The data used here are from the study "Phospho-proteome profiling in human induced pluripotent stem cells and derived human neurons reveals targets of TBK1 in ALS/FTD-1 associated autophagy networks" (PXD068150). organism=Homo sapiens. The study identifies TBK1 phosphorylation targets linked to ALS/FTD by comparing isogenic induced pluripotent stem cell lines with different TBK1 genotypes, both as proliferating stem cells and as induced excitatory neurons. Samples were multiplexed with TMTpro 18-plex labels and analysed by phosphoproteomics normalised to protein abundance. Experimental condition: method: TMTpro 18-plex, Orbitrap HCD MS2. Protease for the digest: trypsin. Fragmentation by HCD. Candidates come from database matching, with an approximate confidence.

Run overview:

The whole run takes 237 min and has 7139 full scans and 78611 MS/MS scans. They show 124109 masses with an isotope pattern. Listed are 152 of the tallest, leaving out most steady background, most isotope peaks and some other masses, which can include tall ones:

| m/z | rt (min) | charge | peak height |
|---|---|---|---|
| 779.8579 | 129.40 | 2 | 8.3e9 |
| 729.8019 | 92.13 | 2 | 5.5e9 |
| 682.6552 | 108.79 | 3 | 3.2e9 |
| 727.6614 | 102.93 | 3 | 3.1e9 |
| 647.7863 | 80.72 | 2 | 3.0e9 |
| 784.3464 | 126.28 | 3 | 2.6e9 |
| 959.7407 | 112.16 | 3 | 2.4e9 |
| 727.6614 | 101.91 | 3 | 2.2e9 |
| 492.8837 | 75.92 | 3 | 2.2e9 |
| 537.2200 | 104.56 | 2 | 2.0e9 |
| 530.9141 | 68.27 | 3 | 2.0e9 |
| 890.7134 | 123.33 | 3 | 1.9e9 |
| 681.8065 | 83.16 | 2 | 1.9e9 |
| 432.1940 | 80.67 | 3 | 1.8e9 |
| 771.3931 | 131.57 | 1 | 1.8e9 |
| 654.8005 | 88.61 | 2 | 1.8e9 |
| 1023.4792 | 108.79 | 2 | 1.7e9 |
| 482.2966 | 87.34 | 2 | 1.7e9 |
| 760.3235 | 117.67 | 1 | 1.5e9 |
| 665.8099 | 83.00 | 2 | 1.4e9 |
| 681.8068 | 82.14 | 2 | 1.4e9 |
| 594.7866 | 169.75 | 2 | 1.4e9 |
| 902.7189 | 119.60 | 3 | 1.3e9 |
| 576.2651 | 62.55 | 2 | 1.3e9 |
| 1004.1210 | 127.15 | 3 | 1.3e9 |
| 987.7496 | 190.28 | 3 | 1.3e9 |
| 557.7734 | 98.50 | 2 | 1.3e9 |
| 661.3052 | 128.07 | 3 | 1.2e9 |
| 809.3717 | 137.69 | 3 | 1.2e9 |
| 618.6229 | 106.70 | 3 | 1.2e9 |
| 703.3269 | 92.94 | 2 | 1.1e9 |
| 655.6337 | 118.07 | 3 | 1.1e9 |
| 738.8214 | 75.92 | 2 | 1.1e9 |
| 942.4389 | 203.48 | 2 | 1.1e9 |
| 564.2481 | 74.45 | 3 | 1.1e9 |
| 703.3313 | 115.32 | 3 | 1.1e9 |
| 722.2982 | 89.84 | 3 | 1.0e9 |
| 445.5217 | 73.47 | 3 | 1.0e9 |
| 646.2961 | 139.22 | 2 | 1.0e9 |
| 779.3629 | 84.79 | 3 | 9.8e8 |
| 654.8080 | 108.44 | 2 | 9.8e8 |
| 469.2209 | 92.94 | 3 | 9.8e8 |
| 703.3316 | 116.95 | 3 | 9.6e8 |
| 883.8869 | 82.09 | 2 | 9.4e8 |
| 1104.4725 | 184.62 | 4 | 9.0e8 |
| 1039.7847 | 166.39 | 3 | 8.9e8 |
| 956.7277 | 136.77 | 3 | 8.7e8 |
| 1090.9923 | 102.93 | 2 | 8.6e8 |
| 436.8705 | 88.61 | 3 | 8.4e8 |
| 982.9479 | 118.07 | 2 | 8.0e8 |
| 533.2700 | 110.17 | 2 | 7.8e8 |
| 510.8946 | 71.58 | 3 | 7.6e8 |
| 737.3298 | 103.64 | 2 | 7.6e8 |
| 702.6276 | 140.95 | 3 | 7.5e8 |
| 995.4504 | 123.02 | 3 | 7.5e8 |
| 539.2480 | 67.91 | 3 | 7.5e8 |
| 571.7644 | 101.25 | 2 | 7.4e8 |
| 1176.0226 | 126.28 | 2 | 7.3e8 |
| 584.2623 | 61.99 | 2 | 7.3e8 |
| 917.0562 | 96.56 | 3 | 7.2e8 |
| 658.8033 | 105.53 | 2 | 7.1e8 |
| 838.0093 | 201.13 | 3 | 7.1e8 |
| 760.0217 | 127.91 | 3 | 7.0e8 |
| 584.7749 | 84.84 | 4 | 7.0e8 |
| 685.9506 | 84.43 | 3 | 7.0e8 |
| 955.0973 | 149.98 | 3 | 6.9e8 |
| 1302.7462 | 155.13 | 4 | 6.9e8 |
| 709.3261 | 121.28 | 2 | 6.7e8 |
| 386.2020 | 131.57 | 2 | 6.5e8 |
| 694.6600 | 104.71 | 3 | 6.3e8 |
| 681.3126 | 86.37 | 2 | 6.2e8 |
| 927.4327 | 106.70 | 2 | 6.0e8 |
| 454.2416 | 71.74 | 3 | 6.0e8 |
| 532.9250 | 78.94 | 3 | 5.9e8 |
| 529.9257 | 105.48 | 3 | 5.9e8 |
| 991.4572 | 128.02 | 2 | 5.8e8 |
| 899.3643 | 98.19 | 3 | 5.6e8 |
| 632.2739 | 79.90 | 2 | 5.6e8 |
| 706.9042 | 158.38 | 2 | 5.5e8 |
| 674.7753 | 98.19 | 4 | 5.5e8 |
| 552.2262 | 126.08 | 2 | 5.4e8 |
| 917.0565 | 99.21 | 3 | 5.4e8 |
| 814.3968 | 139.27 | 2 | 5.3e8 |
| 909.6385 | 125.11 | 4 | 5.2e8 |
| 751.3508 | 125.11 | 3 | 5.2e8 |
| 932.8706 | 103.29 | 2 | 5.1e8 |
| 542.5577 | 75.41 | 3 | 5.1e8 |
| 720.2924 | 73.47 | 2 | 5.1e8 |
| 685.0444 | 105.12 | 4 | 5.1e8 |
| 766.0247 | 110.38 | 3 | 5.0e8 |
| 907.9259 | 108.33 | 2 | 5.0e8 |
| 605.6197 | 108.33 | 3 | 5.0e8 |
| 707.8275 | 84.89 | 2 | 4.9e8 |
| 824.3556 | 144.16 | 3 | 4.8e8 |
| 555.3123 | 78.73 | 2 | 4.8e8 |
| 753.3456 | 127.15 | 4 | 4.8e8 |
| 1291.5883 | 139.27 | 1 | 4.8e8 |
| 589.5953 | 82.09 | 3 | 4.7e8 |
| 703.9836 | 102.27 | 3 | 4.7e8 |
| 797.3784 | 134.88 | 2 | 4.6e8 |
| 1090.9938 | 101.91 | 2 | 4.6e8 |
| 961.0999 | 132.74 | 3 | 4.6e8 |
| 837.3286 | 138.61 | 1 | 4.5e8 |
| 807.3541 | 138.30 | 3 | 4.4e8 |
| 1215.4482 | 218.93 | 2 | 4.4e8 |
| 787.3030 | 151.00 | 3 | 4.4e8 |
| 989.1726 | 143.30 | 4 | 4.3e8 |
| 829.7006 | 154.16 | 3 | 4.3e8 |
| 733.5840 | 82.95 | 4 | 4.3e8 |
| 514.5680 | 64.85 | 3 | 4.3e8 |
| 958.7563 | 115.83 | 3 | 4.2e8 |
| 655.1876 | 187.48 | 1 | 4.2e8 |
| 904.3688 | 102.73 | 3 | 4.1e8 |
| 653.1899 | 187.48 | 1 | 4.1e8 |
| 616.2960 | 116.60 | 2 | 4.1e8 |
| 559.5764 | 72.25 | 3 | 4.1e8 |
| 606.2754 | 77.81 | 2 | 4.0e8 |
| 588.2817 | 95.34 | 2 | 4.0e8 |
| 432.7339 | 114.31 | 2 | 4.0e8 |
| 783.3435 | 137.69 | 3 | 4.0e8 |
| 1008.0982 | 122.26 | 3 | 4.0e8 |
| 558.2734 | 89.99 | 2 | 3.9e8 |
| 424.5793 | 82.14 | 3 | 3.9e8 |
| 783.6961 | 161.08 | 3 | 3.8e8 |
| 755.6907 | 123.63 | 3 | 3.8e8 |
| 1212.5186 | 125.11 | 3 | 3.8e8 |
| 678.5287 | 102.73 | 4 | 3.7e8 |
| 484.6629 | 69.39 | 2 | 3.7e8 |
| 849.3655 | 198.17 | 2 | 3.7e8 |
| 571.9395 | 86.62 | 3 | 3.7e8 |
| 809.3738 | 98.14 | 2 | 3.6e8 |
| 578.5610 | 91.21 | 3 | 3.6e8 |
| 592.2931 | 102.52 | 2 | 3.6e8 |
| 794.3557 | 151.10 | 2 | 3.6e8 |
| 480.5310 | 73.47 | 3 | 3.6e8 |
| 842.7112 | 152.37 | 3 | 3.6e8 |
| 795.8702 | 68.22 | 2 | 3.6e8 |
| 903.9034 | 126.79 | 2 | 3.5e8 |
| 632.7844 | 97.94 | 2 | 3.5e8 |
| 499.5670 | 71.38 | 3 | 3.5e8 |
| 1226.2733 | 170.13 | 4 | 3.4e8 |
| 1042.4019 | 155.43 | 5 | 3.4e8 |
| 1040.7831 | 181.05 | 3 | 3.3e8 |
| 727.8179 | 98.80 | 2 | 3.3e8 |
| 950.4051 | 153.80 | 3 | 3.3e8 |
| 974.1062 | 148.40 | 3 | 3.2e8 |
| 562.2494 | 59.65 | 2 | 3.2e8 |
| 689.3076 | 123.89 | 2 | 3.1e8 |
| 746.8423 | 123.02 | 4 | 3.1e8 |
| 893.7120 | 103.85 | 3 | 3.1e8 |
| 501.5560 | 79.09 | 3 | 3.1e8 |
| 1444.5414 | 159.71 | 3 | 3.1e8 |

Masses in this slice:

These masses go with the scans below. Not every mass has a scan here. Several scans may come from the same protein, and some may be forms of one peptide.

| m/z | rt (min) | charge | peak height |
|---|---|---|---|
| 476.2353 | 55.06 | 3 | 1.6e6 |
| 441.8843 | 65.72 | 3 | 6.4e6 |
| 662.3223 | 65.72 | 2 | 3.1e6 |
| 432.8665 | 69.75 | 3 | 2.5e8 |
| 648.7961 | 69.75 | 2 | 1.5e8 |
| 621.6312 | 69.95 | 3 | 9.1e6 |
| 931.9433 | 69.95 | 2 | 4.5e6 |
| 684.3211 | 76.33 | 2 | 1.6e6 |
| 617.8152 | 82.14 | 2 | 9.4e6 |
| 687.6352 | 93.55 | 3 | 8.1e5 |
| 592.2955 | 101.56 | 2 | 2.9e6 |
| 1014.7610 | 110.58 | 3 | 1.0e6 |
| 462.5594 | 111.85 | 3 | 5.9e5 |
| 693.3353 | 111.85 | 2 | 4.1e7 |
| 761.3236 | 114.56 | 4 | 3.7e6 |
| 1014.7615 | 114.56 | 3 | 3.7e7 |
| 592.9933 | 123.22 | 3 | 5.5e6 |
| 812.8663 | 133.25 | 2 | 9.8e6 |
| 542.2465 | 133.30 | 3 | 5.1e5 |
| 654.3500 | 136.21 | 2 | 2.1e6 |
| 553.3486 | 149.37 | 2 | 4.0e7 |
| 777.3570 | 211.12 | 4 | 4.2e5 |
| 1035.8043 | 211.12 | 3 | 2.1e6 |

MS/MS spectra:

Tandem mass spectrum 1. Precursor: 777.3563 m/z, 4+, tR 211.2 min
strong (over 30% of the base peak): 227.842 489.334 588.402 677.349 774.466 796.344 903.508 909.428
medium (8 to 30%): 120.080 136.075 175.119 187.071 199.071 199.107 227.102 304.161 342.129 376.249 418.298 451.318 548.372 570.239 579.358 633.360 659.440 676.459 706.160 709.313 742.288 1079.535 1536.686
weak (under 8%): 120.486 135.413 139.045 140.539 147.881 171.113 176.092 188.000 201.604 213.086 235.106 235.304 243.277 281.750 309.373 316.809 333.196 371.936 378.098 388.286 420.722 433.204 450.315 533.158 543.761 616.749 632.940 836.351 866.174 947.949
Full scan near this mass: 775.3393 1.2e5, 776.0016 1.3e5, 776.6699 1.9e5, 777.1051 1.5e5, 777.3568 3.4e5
Assignments:
| m/z | ion |
|---|---|
| 120.080 | imm F |
| 171.113 | internal VA |
| 175.119 | y1 |
| 187.071 | internal AD |
| 199.107 | internal EP-CO |
| 227.102 | internal EP |
| 235.106 | internal SF |
| 304.161 | y2 |
| 342.129 | internal DEP |
| 376.249 | b1 |
| 433.204 | y3 |
| 489.334 | b2 |
| 570.239 | internal PEDLD |
| 588.402 | b3 |
| 659.440 | b4 |
| 709.313 | y5 |
| 774.466 | b5 |
| 796.344 | y6 |
| 903.508 | b6 |
| 909.428 | y7 |
| 1079.535 | y9 |
Peptide call: [TMTpro]-ALVADEPEDLDT[Phospho]EDEGLISFEEER picked at isotope +1, 0.99
Source protein: ATP-binding cassette sub-family A member 2 (ABCA2, Q9BZC7)

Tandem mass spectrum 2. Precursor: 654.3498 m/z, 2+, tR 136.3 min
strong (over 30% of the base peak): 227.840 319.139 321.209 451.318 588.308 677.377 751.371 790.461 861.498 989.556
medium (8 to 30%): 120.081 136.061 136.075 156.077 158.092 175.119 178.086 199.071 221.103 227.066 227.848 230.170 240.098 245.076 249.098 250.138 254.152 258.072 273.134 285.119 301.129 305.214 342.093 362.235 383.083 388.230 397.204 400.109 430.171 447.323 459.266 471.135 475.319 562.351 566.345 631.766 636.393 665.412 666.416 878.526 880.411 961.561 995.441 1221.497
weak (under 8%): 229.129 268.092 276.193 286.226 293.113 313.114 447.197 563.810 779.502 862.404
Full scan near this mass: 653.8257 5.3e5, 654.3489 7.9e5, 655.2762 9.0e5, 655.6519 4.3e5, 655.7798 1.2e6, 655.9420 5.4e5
Assignments:
| m/z | ion |
|---|---|
| 136.075 | imm Y |
| 301.129 | y2-H2O |
| 305.214 | tag ion |
| 319.139 | y2 |
| 362.235 | b1 |
| 430.171 | y3-NH3 |
| 447.197 | y3 |
| 447.323 | a2 |
| 475.319 | b2 |
| 562.351 | b3 |
| 563.810 | b8 2+ |
| 677.377 | b4 |
| 790.461 | b5 |
| 861.498 | b6 |
| 961.561 | a7 |
| 989.556 | b7 |
Peptide call: [TMTpro]-GISDLAQHY, 0.99
Source protein: T-complex protein 1 subunit gamma (CCT3, P49368)

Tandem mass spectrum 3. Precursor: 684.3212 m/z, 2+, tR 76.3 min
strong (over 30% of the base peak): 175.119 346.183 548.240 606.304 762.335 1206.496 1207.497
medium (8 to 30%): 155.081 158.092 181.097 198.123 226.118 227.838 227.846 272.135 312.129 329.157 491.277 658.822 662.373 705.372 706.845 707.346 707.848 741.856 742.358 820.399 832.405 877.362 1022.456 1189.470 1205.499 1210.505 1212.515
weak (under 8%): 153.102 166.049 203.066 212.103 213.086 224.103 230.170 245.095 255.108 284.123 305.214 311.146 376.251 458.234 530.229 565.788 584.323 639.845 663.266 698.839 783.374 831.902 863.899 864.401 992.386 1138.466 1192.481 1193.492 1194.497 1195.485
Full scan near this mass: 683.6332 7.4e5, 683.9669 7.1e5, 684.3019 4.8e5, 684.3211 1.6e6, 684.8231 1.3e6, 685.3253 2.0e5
Assignments:
| m/z | ion |
|---|---|
| 158.092 | y1-NH3 |
| 175.119 | y1 |
| 203.066 | internal DS |
| 272.135 | y2-NH3 |
| 305.214 | tag ion |
| 329.157 | y3-NH3 |
| 346.183 | y3 |
| 376.251 | b1 |
| 491.277 | b2 |
| 530.229 | y5-H2O |
| 548.240 | y5 |
| 606.304 | b3 |
| 663.266 | y6 |
| 705.372 | b4 |
| 762.335 | y7 |
| 820.399 | b5 |
| 877.362 | y8 |
| 992.386 | y9 |
| 1022.456 | b7 |
Peptide call: [TMTpro]-ADDVDSDGNR, 0.99
Source protein: Protocadherin-11 X-linked (PCDH11X, Q9BZA7) (or a close relative)

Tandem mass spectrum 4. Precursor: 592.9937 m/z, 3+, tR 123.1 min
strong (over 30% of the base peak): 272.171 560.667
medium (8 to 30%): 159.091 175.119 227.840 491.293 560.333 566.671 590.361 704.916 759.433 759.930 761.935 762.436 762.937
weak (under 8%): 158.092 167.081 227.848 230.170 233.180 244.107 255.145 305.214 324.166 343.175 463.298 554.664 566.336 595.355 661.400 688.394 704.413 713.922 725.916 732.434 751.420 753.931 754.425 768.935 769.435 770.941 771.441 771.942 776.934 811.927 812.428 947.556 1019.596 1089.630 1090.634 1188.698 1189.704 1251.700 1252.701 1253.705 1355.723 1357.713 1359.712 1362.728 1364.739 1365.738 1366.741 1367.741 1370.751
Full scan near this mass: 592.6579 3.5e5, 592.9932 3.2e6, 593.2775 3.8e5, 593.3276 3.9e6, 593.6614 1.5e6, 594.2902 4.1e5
Assignments:
| m/z | ion |
|---|---|
| 158.092 | y1-NH3 |
| 159.091 | imm W |
| 175.119 | y1 |
| 255.145 | y2-NH3 |
| 272.171 | y2 |
| 305.214 | tag ion |
| 463.298 | a1 |
| 491.293 | b1 |
| 560.333 | precursor-H3PO4 3+ |
| 590.361 | b2 |
| 661.400 | b3 |
| 704.413 | b8-H3PO4 2+ |
| 732.434 | b4 |
| 947.556 | y6-H3PO4 |
| 1089.630 | y8-H3PO4 |
| 1188.698 | y9-H3PO4 |
| 1189.704 | y9-H3PO4 13C |
Peptide call: [TMTpro]-WVAASSK[TMTpro]S[Phospho]PR, 0.85
Source protein: Zinc finger CCCH domain-containing protein 3 (ZC3H3, Q8IXZ2)

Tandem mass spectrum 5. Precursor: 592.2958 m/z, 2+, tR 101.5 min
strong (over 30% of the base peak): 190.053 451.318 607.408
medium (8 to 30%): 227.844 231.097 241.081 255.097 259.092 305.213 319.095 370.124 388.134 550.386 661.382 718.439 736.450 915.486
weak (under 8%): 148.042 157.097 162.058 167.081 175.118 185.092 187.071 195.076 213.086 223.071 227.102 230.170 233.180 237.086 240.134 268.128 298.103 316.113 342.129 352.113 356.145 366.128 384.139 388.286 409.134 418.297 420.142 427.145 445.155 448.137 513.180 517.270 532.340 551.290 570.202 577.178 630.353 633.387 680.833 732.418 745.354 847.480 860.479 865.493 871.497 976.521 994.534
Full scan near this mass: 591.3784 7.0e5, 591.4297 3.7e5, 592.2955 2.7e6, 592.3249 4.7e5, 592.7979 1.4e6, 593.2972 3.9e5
Assignments:
| m/z | ion |
|---|---|
| 157.097 | internal GV |
| 162.058 | a1 |
| 187.071 | internal EG |
| 190.053 | b1 |
| 231.097 | internal EE-CO |
| 241.081 | internal EE-H2O |
| 255.097 | b2-CH4SO |
| 259.092 | internal EE |
| 298.103 | internal EEG-H2O |
| 305.213 | tag ion |
| 316.113 | internal EEG |
| 319.095 | b2 |
| 370.124 | internal EEE-H2O |
| 384.139 | b3-CH4SO |
| 388.134 | internal EEE |
| 420.142 | a3 |
| 445.155 | internal EEEG |
| 448.137 | b3 |
| 451.318 | y1 |
| 513.180 | b4-CH4SO |
| 550.386 | y2 |
| 570.202 | b5-CH4SO |
| 577.178 | b4 |
| 607.408 | y3 |
| 718.439 | y4-H2O |
| 736.450 | y4 |
| 847.480 | y5-H2O |
| 865.493 | y5 |
| 976.521 | y6-H2O |
| 994.534 | y6 |
Peptide call: [Acetyl]-M[Oxidation]EEEGVK[TMTpro], 0.99
Source protein: Pleckstrin homology domain-containing family O member 2 (PLEKHO2, Q8TD55)

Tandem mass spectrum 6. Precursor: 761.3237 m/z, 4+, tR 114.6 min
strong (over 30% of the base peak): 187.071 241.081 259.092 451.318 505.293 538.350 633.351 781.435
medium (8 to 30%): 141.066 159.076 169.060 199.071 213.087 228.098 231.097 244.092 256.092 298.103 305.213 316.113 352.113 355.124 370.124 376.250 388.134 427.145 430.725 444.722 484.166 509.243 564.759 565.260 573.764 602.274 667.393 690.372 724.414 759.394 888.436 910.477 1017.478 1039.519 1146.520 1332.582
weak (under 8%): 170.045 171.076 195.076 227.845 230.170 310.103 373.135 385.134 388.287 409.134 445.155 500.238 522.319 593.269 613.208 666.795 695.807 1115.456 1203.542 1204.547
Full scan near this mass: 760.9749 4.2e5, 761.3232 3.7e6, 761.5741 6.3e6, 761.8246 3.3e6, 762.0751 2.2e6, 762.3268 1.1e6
Assignments:
| m/z | ion |
|---|---|
| 159.076 | internal EG-CO |
| 169.060 | internal EG-H2O |
| 187.071 | internal EG |
| 231.097 | internal EE-CO |
| 241.081 | internal EE-H2O |
| 244.092 | internal GEG |
| 259.092 | internal EE |
| 298.103 | internal EEG-H2O |
| 305.213 | tag ion |
| 316.113 | internal EEG |
| 370.124 | internal EEE-H2O |
| 373.135 | internal EGEG |
| 376.250 | b1 |
| 388.134 | internal EEE |
| 445.155 | internal EEEG |
| 451.318 | y1 |
| 505.293 | b2 |
| 538.350 | y2 |
| 633.351 | b3 |
| 667.393 | y3 |
| 690.372 | b4 |
| 724.414 | y4 |
| 759.394 | b5-H3PO4 |
| 781.435 | y5 |
| 888.436 | b6-H3PO4 |
| 910.477 | y6 |
| 1017.478 | b7-H3PO4 |
| 1039.519 | y7 |
| 1115.456 | b7 |
| 1146.520 | b8-H3PO4 |
| 1203.542 | b9-H3PO4 |
| 1204.547 | b9-H3PO4 13C |
| 1332.582 | b10-H3PO4 |
Peptide call: [TMTpro]-AEQGS[Phospho]EEEGEGEEEEEEGGESK[TMTpro], 0.99
Source protein: ATP-binding cassette sub-family F member 1 (ABCF1, Q8NE71)

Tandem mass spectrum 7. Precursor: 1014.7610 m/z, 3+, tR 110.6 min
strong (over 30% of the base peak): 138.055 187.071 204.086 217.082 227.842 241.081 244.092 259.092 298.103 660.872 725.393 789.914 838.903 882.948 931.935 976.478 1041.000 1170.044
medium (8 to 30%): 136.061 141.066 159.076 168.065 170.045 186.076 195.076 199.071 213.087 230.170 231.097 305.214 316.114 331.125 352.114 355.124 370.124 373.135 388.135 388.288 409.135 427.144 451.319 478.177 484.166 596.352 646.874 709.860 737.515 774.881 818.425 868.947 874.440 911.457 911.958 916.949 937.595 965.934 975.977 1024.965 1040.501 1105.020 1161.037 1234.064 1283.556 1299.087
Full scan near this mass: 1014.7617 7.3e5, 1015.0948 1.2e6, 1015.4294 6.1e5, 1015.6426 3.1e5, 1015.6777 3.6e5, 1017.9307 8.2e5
Assignments:
| m/z | ion |
|---|---|
| 217.082 | y2-H2O |
| 244.092 | internal GEG |
| 298.103 | internal EEG-H2O |
| 305.214 | tag ion |
| 316.114 | internal EEG |
| 331.125 | y4-H2O |
| 370.124 | internal EEE-H2O |
| 373.135 | internal EGEG |
| 388.135 | internal EEE |
| 478.177 | y5 |
| 596.352 | b6-H3PO4 2+ |
| 660.872 | b7-H3PO4 2+ |
| 709.860 | b7 2+ |
| 725.393 | b8-H3PO4 2+ |
| 737.515 | b1 |
| 789.914 | b9-H3PO4 2+ |
| 818.425 | b10-H3PO4 2+ |
| 838.903 | b9 2+ |
| 882.948 | b11-H3PO4 2+ |
| 911.457 | b12-H3PO4 2+ |
| 911.958 | b12-H3PO4 2+ 13C |
| 931.935 | b11 2+ |
| 937.595 | b3 |
| 975.977 | b13-H3PO4 2+ |
| 976.478 | b13-H3PO4 2+ 13C |
| 1024.965 | b13 2+ |
| 1040.501 | b14-H3PO4 2+ |
| 1041.000 | b14-H3PO4 2+ 13C |
| 1105.020 | b15-H3PO4 2+ |
| 1234.064 | b17-H3PO4 2+ |
Peptide call: [TMTpro]-K[TMTpro]AEQGS[Phospho]EEEGEGEEEEEEGGES, 0.99
Source protein: ATP-binding cassette sub-family F member 1 (ABCF1, Q8NE71)

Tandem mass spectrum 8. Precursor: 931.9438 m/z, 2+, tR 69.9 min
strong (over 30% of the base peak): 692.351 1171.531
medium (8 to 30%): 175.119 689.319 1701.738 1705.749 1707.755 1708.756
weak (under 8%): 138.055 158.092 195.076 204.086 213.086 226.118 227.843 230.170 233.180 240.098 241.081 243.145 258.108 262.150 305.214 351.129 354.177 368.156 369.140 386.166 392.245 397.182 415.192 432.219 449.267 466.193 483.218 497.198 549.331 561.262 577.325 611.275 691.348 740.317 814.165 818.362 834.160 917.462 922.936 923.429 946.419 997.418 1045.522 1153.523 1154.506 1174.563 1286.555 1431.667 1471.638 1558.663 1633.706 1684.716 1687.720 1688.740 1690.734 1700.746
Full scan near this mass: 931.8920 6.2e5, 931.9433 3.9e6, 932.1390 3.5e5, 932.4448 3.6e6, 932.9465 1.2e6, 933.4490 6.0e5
Assignments:
| m/z | ion |
|---|---|
| 158.092 | y1-NH3 |
| 175.119 | y1 |
| 213.086 | internal DP |
| 226.118 | internal PQ |
| 240.098 | internal QE-H2O |
| 258.108 | internal QE |
| 305.214 | tag ion |
| 354.177 | internal PQQ |
| 368.156 | internal QQE-H2O |
| 386.166 | internal QQE |
| 392.245 | b1 |
| 415.192 | y3-NH3 |
| 432.219 | y3 |
| 449.267 | b2 |
| 483.218 | internal PQQE |
| 549.331 | a3 |
| 561.262 | y4 |
| 577.325 | b3 |
| 611.275 | internal PQQEQ |
| 689.319 | y5 |
| 692.351 | b4 |
| 740.317 | internal PQQEQE |
| 818.362 | y6 |
| 917.462 | b6 |
| 922.936 | precursor-H2O 2+ |
| 923.429 | precursor-NH3 2+ |
| 946.419 | y7 |
| 1045.522 | b7 |
| 1153.523 | y9-H2O |
| 1154.506 | y9-NH3 |
| 1171.531 | y9 |
| 1174.563 | b8 |
| 1286.555 | y10 |
| 1431.667 | b10 |
| 1471.638 | y12 |
Peptide call: [TMTpro]-SGQDPQQEQEQER, 0.99
Source protein: Tether containing UBX domain for GLUT4 (ASPSCR1, Q9BZE9)

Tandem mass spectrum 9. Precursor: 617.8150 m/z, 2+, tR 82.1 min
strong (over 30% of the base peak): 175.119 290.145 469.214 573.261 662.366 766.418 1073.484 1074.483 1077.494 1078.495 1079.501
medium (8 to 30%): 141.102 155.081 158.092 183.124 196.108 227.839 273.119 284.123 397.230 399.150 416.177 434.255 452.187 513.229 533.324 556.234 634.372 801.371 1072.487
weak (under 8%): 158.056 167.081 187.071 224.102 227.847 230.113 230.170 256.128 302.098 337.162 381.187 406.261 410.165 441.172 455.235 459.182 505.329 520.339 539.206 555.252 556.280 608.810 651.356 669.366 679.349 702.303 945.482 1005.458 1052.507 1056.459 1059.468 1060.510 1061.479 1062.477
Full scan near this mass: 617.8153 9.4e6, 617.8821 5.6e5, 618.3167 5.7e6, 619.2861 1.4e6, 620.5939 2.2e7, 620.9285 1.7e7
Assignments:
| m/z | ion |
|---|---|
| 155.081 | internal PG |
| 158.092 | y1-NH3 |
| 175.119 | y1 |
| 187.071 | internal GE |
| 273.119 | y2-NH3 |
| 284.123 | internal EPG |
| 290.145 | y2 |
| 302.098 | internal GED |
| 399.150 | internal PGED |
| 406.261 | a1 |
| 434.255 | b1 |
| 459.182 | y4-NH3 |
| 505.329 | a2 |
| 533.324 | b2 |
| 555.252 | y5-H2O |
| 556.234 | y5-NH3 |
| 573.261 | y5 |
| 608.810 | precursor-H2O 2+ |
| 634.372 | a3 |
| 662.366 | b3 |
| 702.303 | y6 |
| 801.371 | y7 |
| 945.482 | b6 |
| 1060.510 | b7 |
Peptide call: [TMTpro]-EVEPGEDR, 0.99
Source protein: N-alpha-acetyltransferase 30 (NAA30, Q147X3)

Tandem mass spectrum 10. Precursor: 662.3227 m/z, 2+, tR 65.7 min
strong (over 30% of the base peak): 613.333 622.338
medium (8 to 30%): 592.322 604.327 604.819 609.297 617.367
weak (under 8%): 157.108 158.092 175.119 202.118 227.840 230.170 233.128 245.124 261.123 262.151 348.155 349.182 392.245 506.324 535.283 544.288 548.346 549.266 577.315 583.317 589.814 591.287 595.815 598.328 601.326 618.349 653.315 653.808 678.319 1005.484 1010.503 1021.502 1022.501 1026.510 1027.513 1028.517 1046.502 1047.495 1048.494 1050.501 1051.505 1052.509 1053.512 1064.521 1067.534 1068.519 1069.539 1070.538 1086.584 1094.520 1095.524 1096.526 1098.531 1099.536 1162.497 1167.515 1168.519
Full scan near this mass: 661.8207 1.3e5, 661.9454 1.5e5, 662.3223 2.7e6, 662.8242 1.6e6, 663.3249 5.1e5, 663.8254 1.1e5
Assignments:
| m/z | ion |
|---|---|
| 157.108 | y1-H2O |
| 158.092 | y1-NH3 |
| 175.119 | y1 |
| 233.128 | internal PY-CO |
| 245.124 | y2-NH3 |
| 261.123 | internal PY |
| 262.151 | y2 |
| 348.155 | internal PYS |
| 349.182 | y3 |
| 392.245 | b1 |
| 548.346 | b2 |
| 591.287 | y5-H2O |
| 609.297 | y5 |
| 613.333 | precursor-H3PO4 2+ |
| 617.367 | b3-H3PO4 |
| 653.315 | precursor-H2O 2+ |
| 653.808 | precursor-NH3 2+ |
| 678.319 | y6-H3PO4 |
Peptide call: [TMTpro]-SRS[Phospho]PYSSR, 0.99
Source protein: Cyclin-dependent kinase 13 (CDK13, Q14004)

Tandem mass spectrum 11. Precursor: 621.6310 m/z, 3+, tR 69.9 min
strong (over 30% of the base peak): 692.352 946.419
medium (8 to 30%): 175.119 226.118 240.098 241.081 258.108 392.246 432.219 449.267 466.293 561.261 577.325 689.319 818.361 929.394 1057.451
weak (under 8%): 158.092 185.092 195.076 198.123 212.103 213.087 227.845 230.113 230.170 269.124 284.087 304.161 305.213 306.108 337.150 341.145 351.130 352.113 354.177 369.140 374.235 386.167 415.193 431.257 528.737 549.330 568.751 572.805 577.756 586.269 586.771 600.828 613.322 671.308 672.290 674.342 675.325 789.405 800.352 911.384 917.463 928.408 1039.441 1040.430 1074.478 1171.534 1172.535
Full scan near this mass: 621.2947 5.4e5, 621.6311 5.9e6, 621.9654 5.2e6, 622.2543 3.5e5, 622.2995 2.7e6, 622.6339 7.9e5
The same neutral mass as scan 8, at another charge and at about the same time. Recurring here: that scan's b6, y1, y3, y4, y5, y6, y7 and y9.
Assignments:
| m/z | ion |
|---|---|
| 158.092 | y1-NH3 |
| 175.119 | y1 |
| 185.092 | internal DP-CO |
| 198.123 | internal PQ-CO |
| 213.087 | internal DP |
| 226.118 | internal PQ |
| 230.113 | internal QE-CO |
| 240.098 | internal QE-H2O |
| 258.108 | internal QE |
| 304.161 | y2 |
| 305.213 | tag ion |
| 341.145 | internal QDP |
| 354.177 | internal PQQ |
| 386.167 | internal QQE |
| 392.246 | b1 |
| 415.193 | y3-NH3 |
| 431.257 | b2-H2O |
| 432.219 | y3 |
| 449.267 | b2 |
| 528.737 | y8-H2O 2+ |
| 549.330 | a3 |
| 561.261 | y4 |
| 577.325 | b3 |
| 577.756 | y9-NH3 2+ |
| 586.269 | y9 2+ |
| 586.771 | y9 2+ 13C |
| 671.308 | y5-H2O |
| 672.290 | y5-NH3 |
| 674.342 | b4-H2O |
| 675.325 | b4-NH3 |
| 689.319 | y5 |
| 692.352 | b4 |
| 789.405 | b5 |
| 800.352 | y6-H2O |
| 818.361 | y6 |
| 917.463 | b6 |
| 928.408 | y7-H2O |
| 929.394 | y7-NH3 |
| 946.419 | y7 |
| 1057.451 | y8-NH3 |
| 1074.478 | y8 |
| 1171.534 | y9 |
| 1172.535 | y9 13C |
Peptide call: [TMTpro]-SGQDPQQEQEQER, 0.99
Source protein: Tether containing UBX domain for GLUT4 (ASPSCR1, Q9BZE9)

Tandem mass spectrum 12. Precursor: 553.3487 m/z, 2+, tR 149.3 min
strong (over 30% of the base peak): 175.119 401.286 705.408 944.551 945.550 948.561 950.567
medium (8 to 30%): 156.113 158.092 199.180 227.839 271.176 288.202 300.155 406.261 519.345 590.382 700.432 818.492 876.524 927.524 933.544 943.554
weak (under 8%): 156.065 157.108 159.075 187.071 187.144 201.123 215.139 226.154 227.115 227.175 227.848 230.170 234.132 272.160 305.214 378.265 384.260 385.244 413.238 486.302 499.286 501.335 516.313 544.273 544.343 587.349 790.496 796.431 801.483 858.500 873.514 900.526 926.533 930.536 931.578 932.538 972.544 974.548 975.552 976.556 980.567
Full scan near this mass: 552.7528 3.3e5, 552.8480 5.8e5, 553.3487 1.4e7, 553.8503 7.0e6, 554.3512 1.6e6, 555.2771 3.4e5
Assignments:
| m/z | ion |
|---|---|
| 157.108 | y1-H2O |
| 158.092 | y1-NH3 |
| 159.075 | internal AD-CO |
| 175.119 | y1 |
| 187.071 | internal AD |
| 199.180 | internal II-CO |
| 227.175 | internal II |
| 271.176 | y2-NH3 |
| 288.202 | y2 |
| 300.155 | internal IAD |
| 305.214 | tag ion |
| 378.265 | a1 |
| 384.260 | y3-NH3 |
| 401.286 | y3 |
| 406.261 | b1 |
| 413.238 | internal IADI |
| 499.286 | y4-NH3 |
| 501.335 | b2-H2O |
| 516.313 | y4 |
| 519.345 | b2 |
| 544.343 | precursor-H2O 2+ |
| 587.349 | y5 |
| 590.382 | b3 |
| 700.432 | y6 |
| 705.408 | b4 |
| 790.496 | a5 |
| 818.492 | b5 |
| 931.578 | b6 |
Peptide call: [TMTpro]-TIADIIR, 0.50; [TMTpro]-TLADLIR, 0.50
Source protein: T-complex protein 1 subunit gamma (CCT3, P49368) (or a close relative)

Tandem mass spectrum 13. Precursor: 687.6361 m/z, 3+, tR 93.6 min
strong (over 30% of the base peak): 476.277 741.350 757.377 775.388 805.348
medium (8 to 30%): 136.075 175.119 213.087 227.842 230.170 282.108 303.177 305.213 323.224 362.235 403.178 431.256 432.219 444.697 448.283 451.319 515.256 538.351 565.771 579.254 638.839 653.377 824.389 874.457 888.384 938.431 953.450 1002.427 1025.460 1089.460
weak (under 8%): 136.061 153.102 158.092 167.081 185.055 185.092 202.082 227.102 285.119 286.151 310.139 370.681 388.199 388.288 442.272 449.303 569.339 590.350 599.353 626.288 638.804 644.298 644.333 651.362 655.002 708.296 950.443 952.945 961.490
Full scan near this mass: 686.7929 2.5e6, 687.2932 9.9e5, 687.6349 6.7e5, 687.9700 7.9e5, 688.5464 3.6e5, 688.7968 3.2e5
Assignments:
| m/z | ion |
|---|---|
| 158.092 | y1-NH3 |
| 175.119 | y1 |
| 185.092 | internal PD-CO |
| 202.082 | internal SN |
| 213.087 | internal PD |
| 227.102 | internal PE |
| 286.151 | y2-NH3 |
| 303.177 | y2 |
| 305.213 | tag ion |
| 362.235 | b1 |
| 403.178 | y6 2+ |
| 432.219 | y3 |
| 444.697 | y7-H3PO4 2+ |
| 448.283 | a2 |
| 476.277 | b2 |
| 515.256 | y4-CH4SO |
| 579.254 | y4 |
| 644.298 | y5-CH4SO |
| 708.296 | y5 |
| 741.350 | y6-CH4SO |
| 757.377 | b5-H2O |
| 775.388 | b5 |
| 805.348 | y6 |
| 874.457 | b6 |
| 888.384 | y7-H3PO4 |
| 961.490 | b7 |
| 1002.427 | y8-H3PO4 |
| 1089.460 | y9-H3PO4 |
Peptide call: [TMTpro]-GNPDSVSNT[Phospho]PEM[Oxidation]EQR, 0.99
Source protein: Nuclear valosin-containing protein-like (NVL, O15381)

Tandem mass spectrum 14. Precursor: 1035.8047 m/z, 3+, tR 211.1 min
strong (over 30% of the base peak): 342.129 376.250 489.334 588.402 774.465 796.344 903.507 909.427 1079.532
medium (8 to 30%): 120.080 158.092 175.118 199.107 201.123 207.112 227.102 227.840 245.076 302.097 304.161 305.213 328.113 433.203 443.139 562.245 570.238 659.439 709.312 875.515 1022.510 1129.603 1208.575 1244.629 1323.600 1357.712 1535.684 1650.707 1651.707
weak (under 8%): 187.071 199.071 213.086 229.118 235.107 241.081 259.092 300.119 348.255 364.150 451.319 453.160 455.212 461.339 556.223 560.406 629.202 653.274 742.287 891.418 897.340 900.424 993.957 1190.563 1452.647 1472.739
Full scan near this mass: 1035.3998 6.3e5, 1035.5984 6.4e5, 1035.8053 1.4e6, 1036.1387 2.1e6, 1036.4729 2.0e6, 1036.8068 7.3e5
Assignments:
| m/z | ion |
|---|---|
| 120.080 | imm F |
| 158.092 | y1-NH3 |
| 175.118 | y1 |
| 187.071 | internal AD |
| 199.107 | internal EP-CO |
| 201.123 | internal IS |
| 207.112 | internal SF-CO |
| 227.102 | internal EP |
| 229.118 | internal DL |
| 235.107 | internal SF |
| 241.081 | internal EE-H2O |
| 245.076 | internal DE |
| 259.092 | internal EE |
| 302.097 | internal DEG |
| 304.161 | y2 |
| 305.213 | tag ion |
| 342.129 | internal DEP |
| 348.255 | a1 |
| 364.150 | internal SFE |
| 376.250 | b1 |
| 433.203 | y3 |
| 455.212 | internal PEDL |
| 461.339 | a2 |
| 489.334 | b2 |
| 560.406 | a3 |
| 562.245 | y4 |
| 570.238 | internal PEDLD |
| 588.402 | b3 |
| 659.439 | b4 |
| 709.312 | y5 |
| 774.465 | b5 |
| 796.344 | y6 |
| 875.515 | a6 |
| 891.418 | y7-H2O |
| 903.507 | b6 |
| 909.427 | y7 |
| 1022.510 | y8 |
| 1079.532 | y9 |
| 1129.603 | b8 |
| 1190.563 | y10-H2O |
| 1208.575 | y10 |
| 1244.629 | b9 |
| 1323.600 | y11 |
| 1357.712 | b10 |
| 1452.647 | y12 |
| 1472.739 | b11 |
| 1535.684 | y13-H3PO4 |
| 1650.707 | y14-H3PO4 |
| 1651.707 | y14-H3PO4 13C |
Peptide call: [TMTpro]-ALVADEPEDLDT[Phospho]EDEGLISFEEER, 0.99
Source protein: ATP-binding cassette sub-family A member 2 (ABCA2, Q9BZC7)

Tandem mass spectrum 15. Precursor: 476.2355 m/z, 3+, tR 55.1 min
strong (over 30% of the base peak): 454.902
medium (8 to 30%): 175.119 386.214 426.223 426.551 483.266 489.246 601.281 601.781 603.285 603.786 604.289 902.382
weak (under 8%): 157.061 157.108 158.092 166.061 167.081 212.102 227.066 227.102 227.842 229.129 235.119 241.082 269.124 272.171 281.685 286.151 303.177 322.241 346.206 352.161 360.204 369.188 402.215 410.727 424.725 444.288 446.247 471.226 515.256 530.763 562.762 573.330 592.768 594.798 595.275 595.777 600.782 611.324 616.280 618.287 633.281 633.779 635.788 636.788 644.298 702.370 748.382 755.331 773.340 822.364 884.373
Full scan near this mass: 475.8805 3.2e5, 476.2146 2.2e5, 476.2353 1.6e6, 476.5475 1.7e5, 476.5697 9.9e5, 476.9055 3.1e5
Assignments:
| m/z | ion |
|---|---|
| 157.108 | y1-H2O |
| 158.092 | y1-NH3 |
| 175.119 | y1 |
| 286.151 | y2-NH3 |
| 303.177 | y2 |
| 360.204 | b3 2+ |
| 386.214 | y3-CH4SO |
| 424.725 | b4 2+ |
| 454.902 | precursor-CH4SO 3+ |
| 489.246 | b5 2+ |
| 515.256 | y4-CH4SO |
| 562.762 | b6 2+ |
| 573.330 | b2-NH3 |
| 644.298 | y5-CH4SO |
| 702.370 | b3-NH3 |
| 773.340 | y6-CH4SO |
| 902.382 | y7-CH4SO |
Peptide call: [TMTpro]-REEEEM[Oxidation]QR, 0.85
Source protein: Protein SPT2 homolog (SPTY2D1, Q68D10)

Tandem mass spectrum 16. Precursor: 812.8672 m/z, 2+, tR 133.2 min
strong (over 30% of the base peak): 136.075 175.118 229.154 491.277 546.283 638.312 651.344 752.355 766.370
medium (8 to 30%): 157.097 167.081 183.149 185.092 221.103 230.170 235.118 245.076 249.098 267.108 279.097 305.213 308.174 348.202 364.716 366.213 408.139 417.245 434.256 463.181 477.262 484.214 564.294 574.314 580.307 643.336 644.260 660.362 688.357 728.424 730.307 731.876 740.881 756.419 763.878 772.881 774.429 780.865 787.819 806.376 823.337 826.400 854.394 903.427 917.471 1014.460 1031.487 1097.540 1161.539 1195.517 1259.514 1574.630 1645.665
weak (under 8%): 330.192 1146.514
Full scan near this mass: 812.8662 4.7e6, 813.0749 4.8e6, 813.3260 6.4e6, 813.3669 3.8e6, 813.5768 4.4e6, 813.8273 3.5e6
Assignments:
| m/z | ion |
|---|---|
| 229.154 | y2 |
| 305.213 | tag ion |
| 348.202 | y3-H2O |
| 366.213 | y3 |
| 477.262 | b2 |
| 546.283 | b3-H3PO4 |
| 643.336 | b4-H3PO4 |
| 644.260 | b3 |
| 756.419 | b5-H3PO4 |
| 763.878 | precursor-H3PO4 2+ |
| 780.865 | precursor-CH4SO 2+ |
| 826.400 | a5 |
| 854.394 | b5 |
| 917.471 | y8-CH4SO |
| 1161.539 | b8-H3PO4 |
| 1195.517 | b8-CH4SO |
| 1259.514 | b8 |
Peptide call: [TMTpro]-GDS[Phospho]PIM[Oxidation]EEHPL, 0.90
Source protein: Protocadherin-11 X-linked (PCDH11X, Q9BZA7)

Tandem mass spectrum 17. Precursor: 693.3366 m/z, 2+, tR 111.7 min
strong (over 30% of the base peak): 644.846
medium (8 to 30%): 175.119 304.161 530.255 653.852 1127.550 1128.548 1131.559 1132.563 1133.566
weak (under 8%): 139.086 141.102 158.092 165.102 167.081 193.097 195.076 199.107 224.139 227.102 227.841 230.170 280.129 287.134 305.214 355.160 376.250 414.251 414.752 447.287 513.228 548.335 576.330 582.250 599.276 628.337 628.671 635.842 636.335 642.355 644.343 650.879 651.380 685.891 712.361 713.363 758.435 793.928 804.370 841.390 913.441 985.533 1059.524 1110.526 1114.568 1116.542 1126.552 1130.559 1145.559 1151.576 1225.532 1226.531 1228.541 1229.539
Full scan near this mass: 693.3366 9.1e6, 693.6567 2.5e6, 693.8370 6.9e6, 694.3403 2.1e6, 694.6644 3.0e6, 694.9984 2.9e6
Assignments:
| m/z | ion |
|---|---|
| 158.092 | y1-NH3 |
| 175.119 | y1 |
| 287.134 | y2-NH3 |
| 304.161 | y2 |
| 305.214 | tag ion |
| 376.250 | b1 |
| 447.287 | b2 |
| 513.228 | y4-NH3 |
| 530.255 | y4 |
| 548.335 | a3 |
| 576.330 | b3 |
| 599.276 | y5-H3PO4 |
| 644.343 | precursor-H3PO4 2+ |
| 712.361 | y6-H3PO4 |
| 758.435 | b5-H3PO4 |
Peptide call: [TMTpro]-AAELS[Phospho]PEER, 0.95
Source protein: RNA-binding E3 ubiquitin-protein ligase MEX3C (MEX3C, Q5U5Q3)

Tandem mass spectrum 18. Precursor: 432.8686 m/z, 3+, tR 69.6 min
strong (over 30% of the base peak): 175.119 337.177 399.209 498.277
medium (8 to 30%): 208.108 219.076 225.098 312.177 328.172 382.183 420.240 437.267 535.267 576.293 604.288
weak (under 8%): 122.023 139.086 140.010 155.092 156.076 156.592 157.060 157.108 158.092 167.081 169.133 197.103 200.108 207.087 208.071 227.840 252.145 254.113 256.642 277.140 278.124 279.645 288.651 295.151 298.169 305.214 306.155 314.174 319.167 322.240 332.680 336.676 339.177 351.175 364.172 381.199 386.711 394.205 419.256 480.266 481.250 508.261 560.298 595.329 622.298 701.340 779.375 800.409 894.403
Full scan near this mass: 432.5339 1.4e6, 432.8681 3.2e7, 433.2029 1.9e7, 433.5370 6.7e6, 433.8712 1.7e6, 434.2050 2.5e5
Assignments:
| m/z | ion |
|---|---|
| 156.592 | y2 2+ |
| 157.108 | y1-H2O |
| 158.092 | y1-NH3 |
| 175.119 | y1 |
| 197.103 | internal SH-CO |
| 200.108 | y3 2+ |
| 207.087 | internal SH-H2O |
| 225.098 | internal SH |
| 295.151 | y2-NH3 |
| 298.169 | y5 2+ |
| 305.214 | tag ion |
| 312.177 | y2 |
| 332.680 | y6-H3PO4 2+ |
| 381.199 | y3-H2O |
| 382.183 | y3-NH3 |
| 399.209 | y3 |
| 420.240 | b1 |
| 480.266 | y4-H2O |
| 481.250 | y4-NH3 |
| 498.277 | y4 |
| 535.267 | b2 |
| 595.329 | y5 |
| 604.288 | b3-H3PO4 |
| 701.340 | b4-H3PO4 |
| 779.375 | y7-H3PO4 |
| 800.409 | b5-H3PO4 |
Peptide call: [TMTpro]-DDS[Phospho]PVSHR, 0.99
Source protein: Cyclin-dependent kinase 13 (CDK13, Q14004)

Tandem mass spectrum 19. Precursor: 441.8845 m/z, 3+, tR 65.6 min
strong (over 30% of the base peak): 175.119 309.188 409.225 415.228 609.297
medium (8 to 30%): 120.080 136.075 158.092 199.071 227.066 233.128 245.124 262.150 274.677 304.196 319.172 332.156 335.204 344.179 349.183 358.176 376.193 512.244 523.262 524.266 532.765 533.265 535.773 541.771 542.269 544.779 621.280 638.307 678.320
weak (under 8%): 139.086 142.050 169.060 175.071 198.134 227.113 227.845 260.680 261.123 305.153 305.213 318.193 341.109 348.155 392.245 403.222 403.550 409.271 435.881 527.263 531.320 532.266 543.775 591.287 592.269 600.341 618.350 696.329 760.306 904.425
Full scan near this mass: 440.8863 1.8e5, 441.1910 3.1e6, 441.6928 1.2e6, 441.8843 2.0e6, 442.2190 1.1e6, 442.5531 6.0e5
Same neutral mass as scan 10, at another charge and at about the same time. The peaks in common include that scan's b1, y1, y2, y3 and y5.
Assignments:
| m/z | ion |
|---|---|
| 136.075 | imm Y |
| 158.092 | y1-NH3 |
| 175.071 | internal SS |
| 175.119 | y1 |
| 233.128 | internal PY-CO |
| 245.124 | y2-NH3 |
| 261.123 | internal PY |
| 262.150 | y2 |
| 274.677 | b2 2+ |
| 305.153 | y5 2+ |
| 305.213 | tag ion |
| 309.188 | b3-H3PO4 2+ |
| 332.156 | y3-NH3 |
| 348.155 | internal PYS |
| 349.183 | y3 |
| 358.176 | b3 2+ |
| 392.245 | b1 |
| 409.225 | precursor-H3PO4 3+ |
| 435.881 | precursor-H2O 3+ |
| 512.244 | y4 |
| 531.320 | b2-NH3 |
| 591.287 | y5-H2O |
| 592.269 | y5-NH3 |
| 609.297 | y5 |
| 678.320 | y6-H3PO4 |
Peptide call: [TMTpro]-SRS[Phospho]PYSSR, 0.99
Source protein: Cyclin-dependent kinase 13 (CDK13, Q14004)

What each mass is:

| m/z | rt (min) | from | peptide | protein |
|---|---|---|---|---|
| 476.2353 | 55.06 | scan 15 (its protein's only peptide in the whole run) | [TMTpro]-REEEEM[Oxidation]QR | SPTY2D1 (rests on one peptide) |
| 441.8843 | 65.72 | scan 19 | [TMTpro]-SRS[Phospho]PYSSR | CDK13 |
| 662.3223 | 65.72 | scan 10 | [TMTpro]-SRS[Phospho]PYSSR | CDK13 |
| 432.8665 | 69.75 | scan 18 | [TMTpro]-DDS[Phospho]PVSHR | CDK13 |
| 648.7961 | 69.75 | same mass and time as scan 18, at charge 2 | [TMTpro]-DDS[Phospho]PVSHR | CDK13 |
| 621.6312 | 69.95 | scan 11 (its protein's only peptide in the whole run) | [TMTpro]-SGQDPQQEQEQER | ASPSCR1 (rests on one peptide) |
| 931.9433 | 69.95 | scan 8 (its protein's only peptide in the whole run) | [TMTpro]-SGQDPQQEQEQER | ASPSCR1 (rests on one peptide) |
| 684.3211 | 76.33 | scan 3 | [TMTpro]-ADDVDSDGNR | PCDH11X (or a close relative) |
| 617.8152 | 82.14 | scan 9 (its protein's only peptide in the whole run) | [TMTpro]-EVEPGEDR | NAA30 (rests on one peptide) |
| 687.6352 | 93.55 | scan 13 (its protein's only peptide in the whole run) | [TMTpro]-GNPDSVSNT[Phospho]PEM[Oxidation]EQR | NVL (rests on one peptide) |
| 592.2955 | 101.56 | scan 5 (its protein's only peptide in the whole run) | [Acetyl]-M[Oxidation]EEEGVK[TMTpro] | PLEKHO2 (rests on one peptide) |
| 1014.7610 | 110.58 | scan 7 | [TMTpro]-K[TMTpro]AEQGS[Phospho]EEEGEGEEEEEEGGES | ABCF1 |
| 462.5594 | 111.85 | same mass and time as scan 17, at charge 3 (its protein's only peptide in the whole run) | [TMTpro]-AAELS[Phospho]PEER | MEX3C (rests on one peptide) |
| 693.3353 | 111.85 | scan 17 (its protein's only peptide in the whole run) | [TMTpro]-AAELS[Phospho]PEER | MEX3C (rests on one peptide) |
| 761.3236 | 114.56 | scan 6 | [TMTpro]-AEQGS[Phospho]EEEGEGEEEEEEGGESK[TMTpro] | ABCF1 |
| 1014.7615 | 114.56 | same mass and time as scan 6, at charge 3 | [TMTpro]-AEQGS[Phospho]EEEGEGEEEEEEGGESK[TMTpro] | ABCF1 |
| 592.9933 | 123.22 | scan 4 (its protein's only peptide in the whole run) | [TMTpro]-WVAASSK[TMTpro]S[Phospho]PR | ZC3H3 (rests on one peptide) |
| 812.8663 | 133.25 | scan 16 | [TMTpro]-GDS[Phospho]PIM[Oxidation]EEHPL | PCDH11X |
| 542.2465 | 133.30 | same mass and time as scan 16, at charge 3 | [TMTpro]-GDS[Phospho]PIM[Oxidation]EEHPL | PCDH11X |
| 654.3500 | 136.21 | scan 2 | [TMTpro]-GISDLAQHY | CCT3 |
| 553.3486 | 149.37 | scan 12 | [TMTpro]-TIADIIR (I or L uncertain) | CCT3 (or a close relative) |
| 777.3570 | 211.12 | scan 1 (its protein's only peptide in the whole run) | [TMTpro]-ALVADEPEDLDT[Phospho]EDEGLISFEEER picked at isotope +1 | ABCA2 (rests on one peptide) |
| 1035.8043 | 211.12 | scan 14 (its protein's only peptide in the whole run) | [TMTpro]-ALVADEPEDLDT[Phospho]EDEGLISFEEER | ABCA2 (rests on one peptide) |

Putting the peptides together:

- Scans 2 and 12: 2 peptides of T-complex protein 1 subunit gamma (CCT3, P49368). These scans cover residues 32-38 and 295-303 of its 545 residues. 1 of the peptides could also come from a close relative.
- Scans 3 and 16: 2 peptides of Protocadherin-11 X-linked (PCDH11X, Q9BZA7). These scans cover residues 893-902 and 1337-1347 of its 1347 residues. 1 of the peptides could also come from a close relative.
- Scans 6 and 7: 2 peptides of ATP-binding cassette sub-family F member 1 (ABCF1, Q8NE71). These scans cover residues 223-245 of its 845 residues.
- Scans 10, 18 and 19: 2 peptides of Cyclin-dependent kinase 13 (CDK13, Q14004). These scans cover residues 323-330 and 411-418 of its 1512 residues.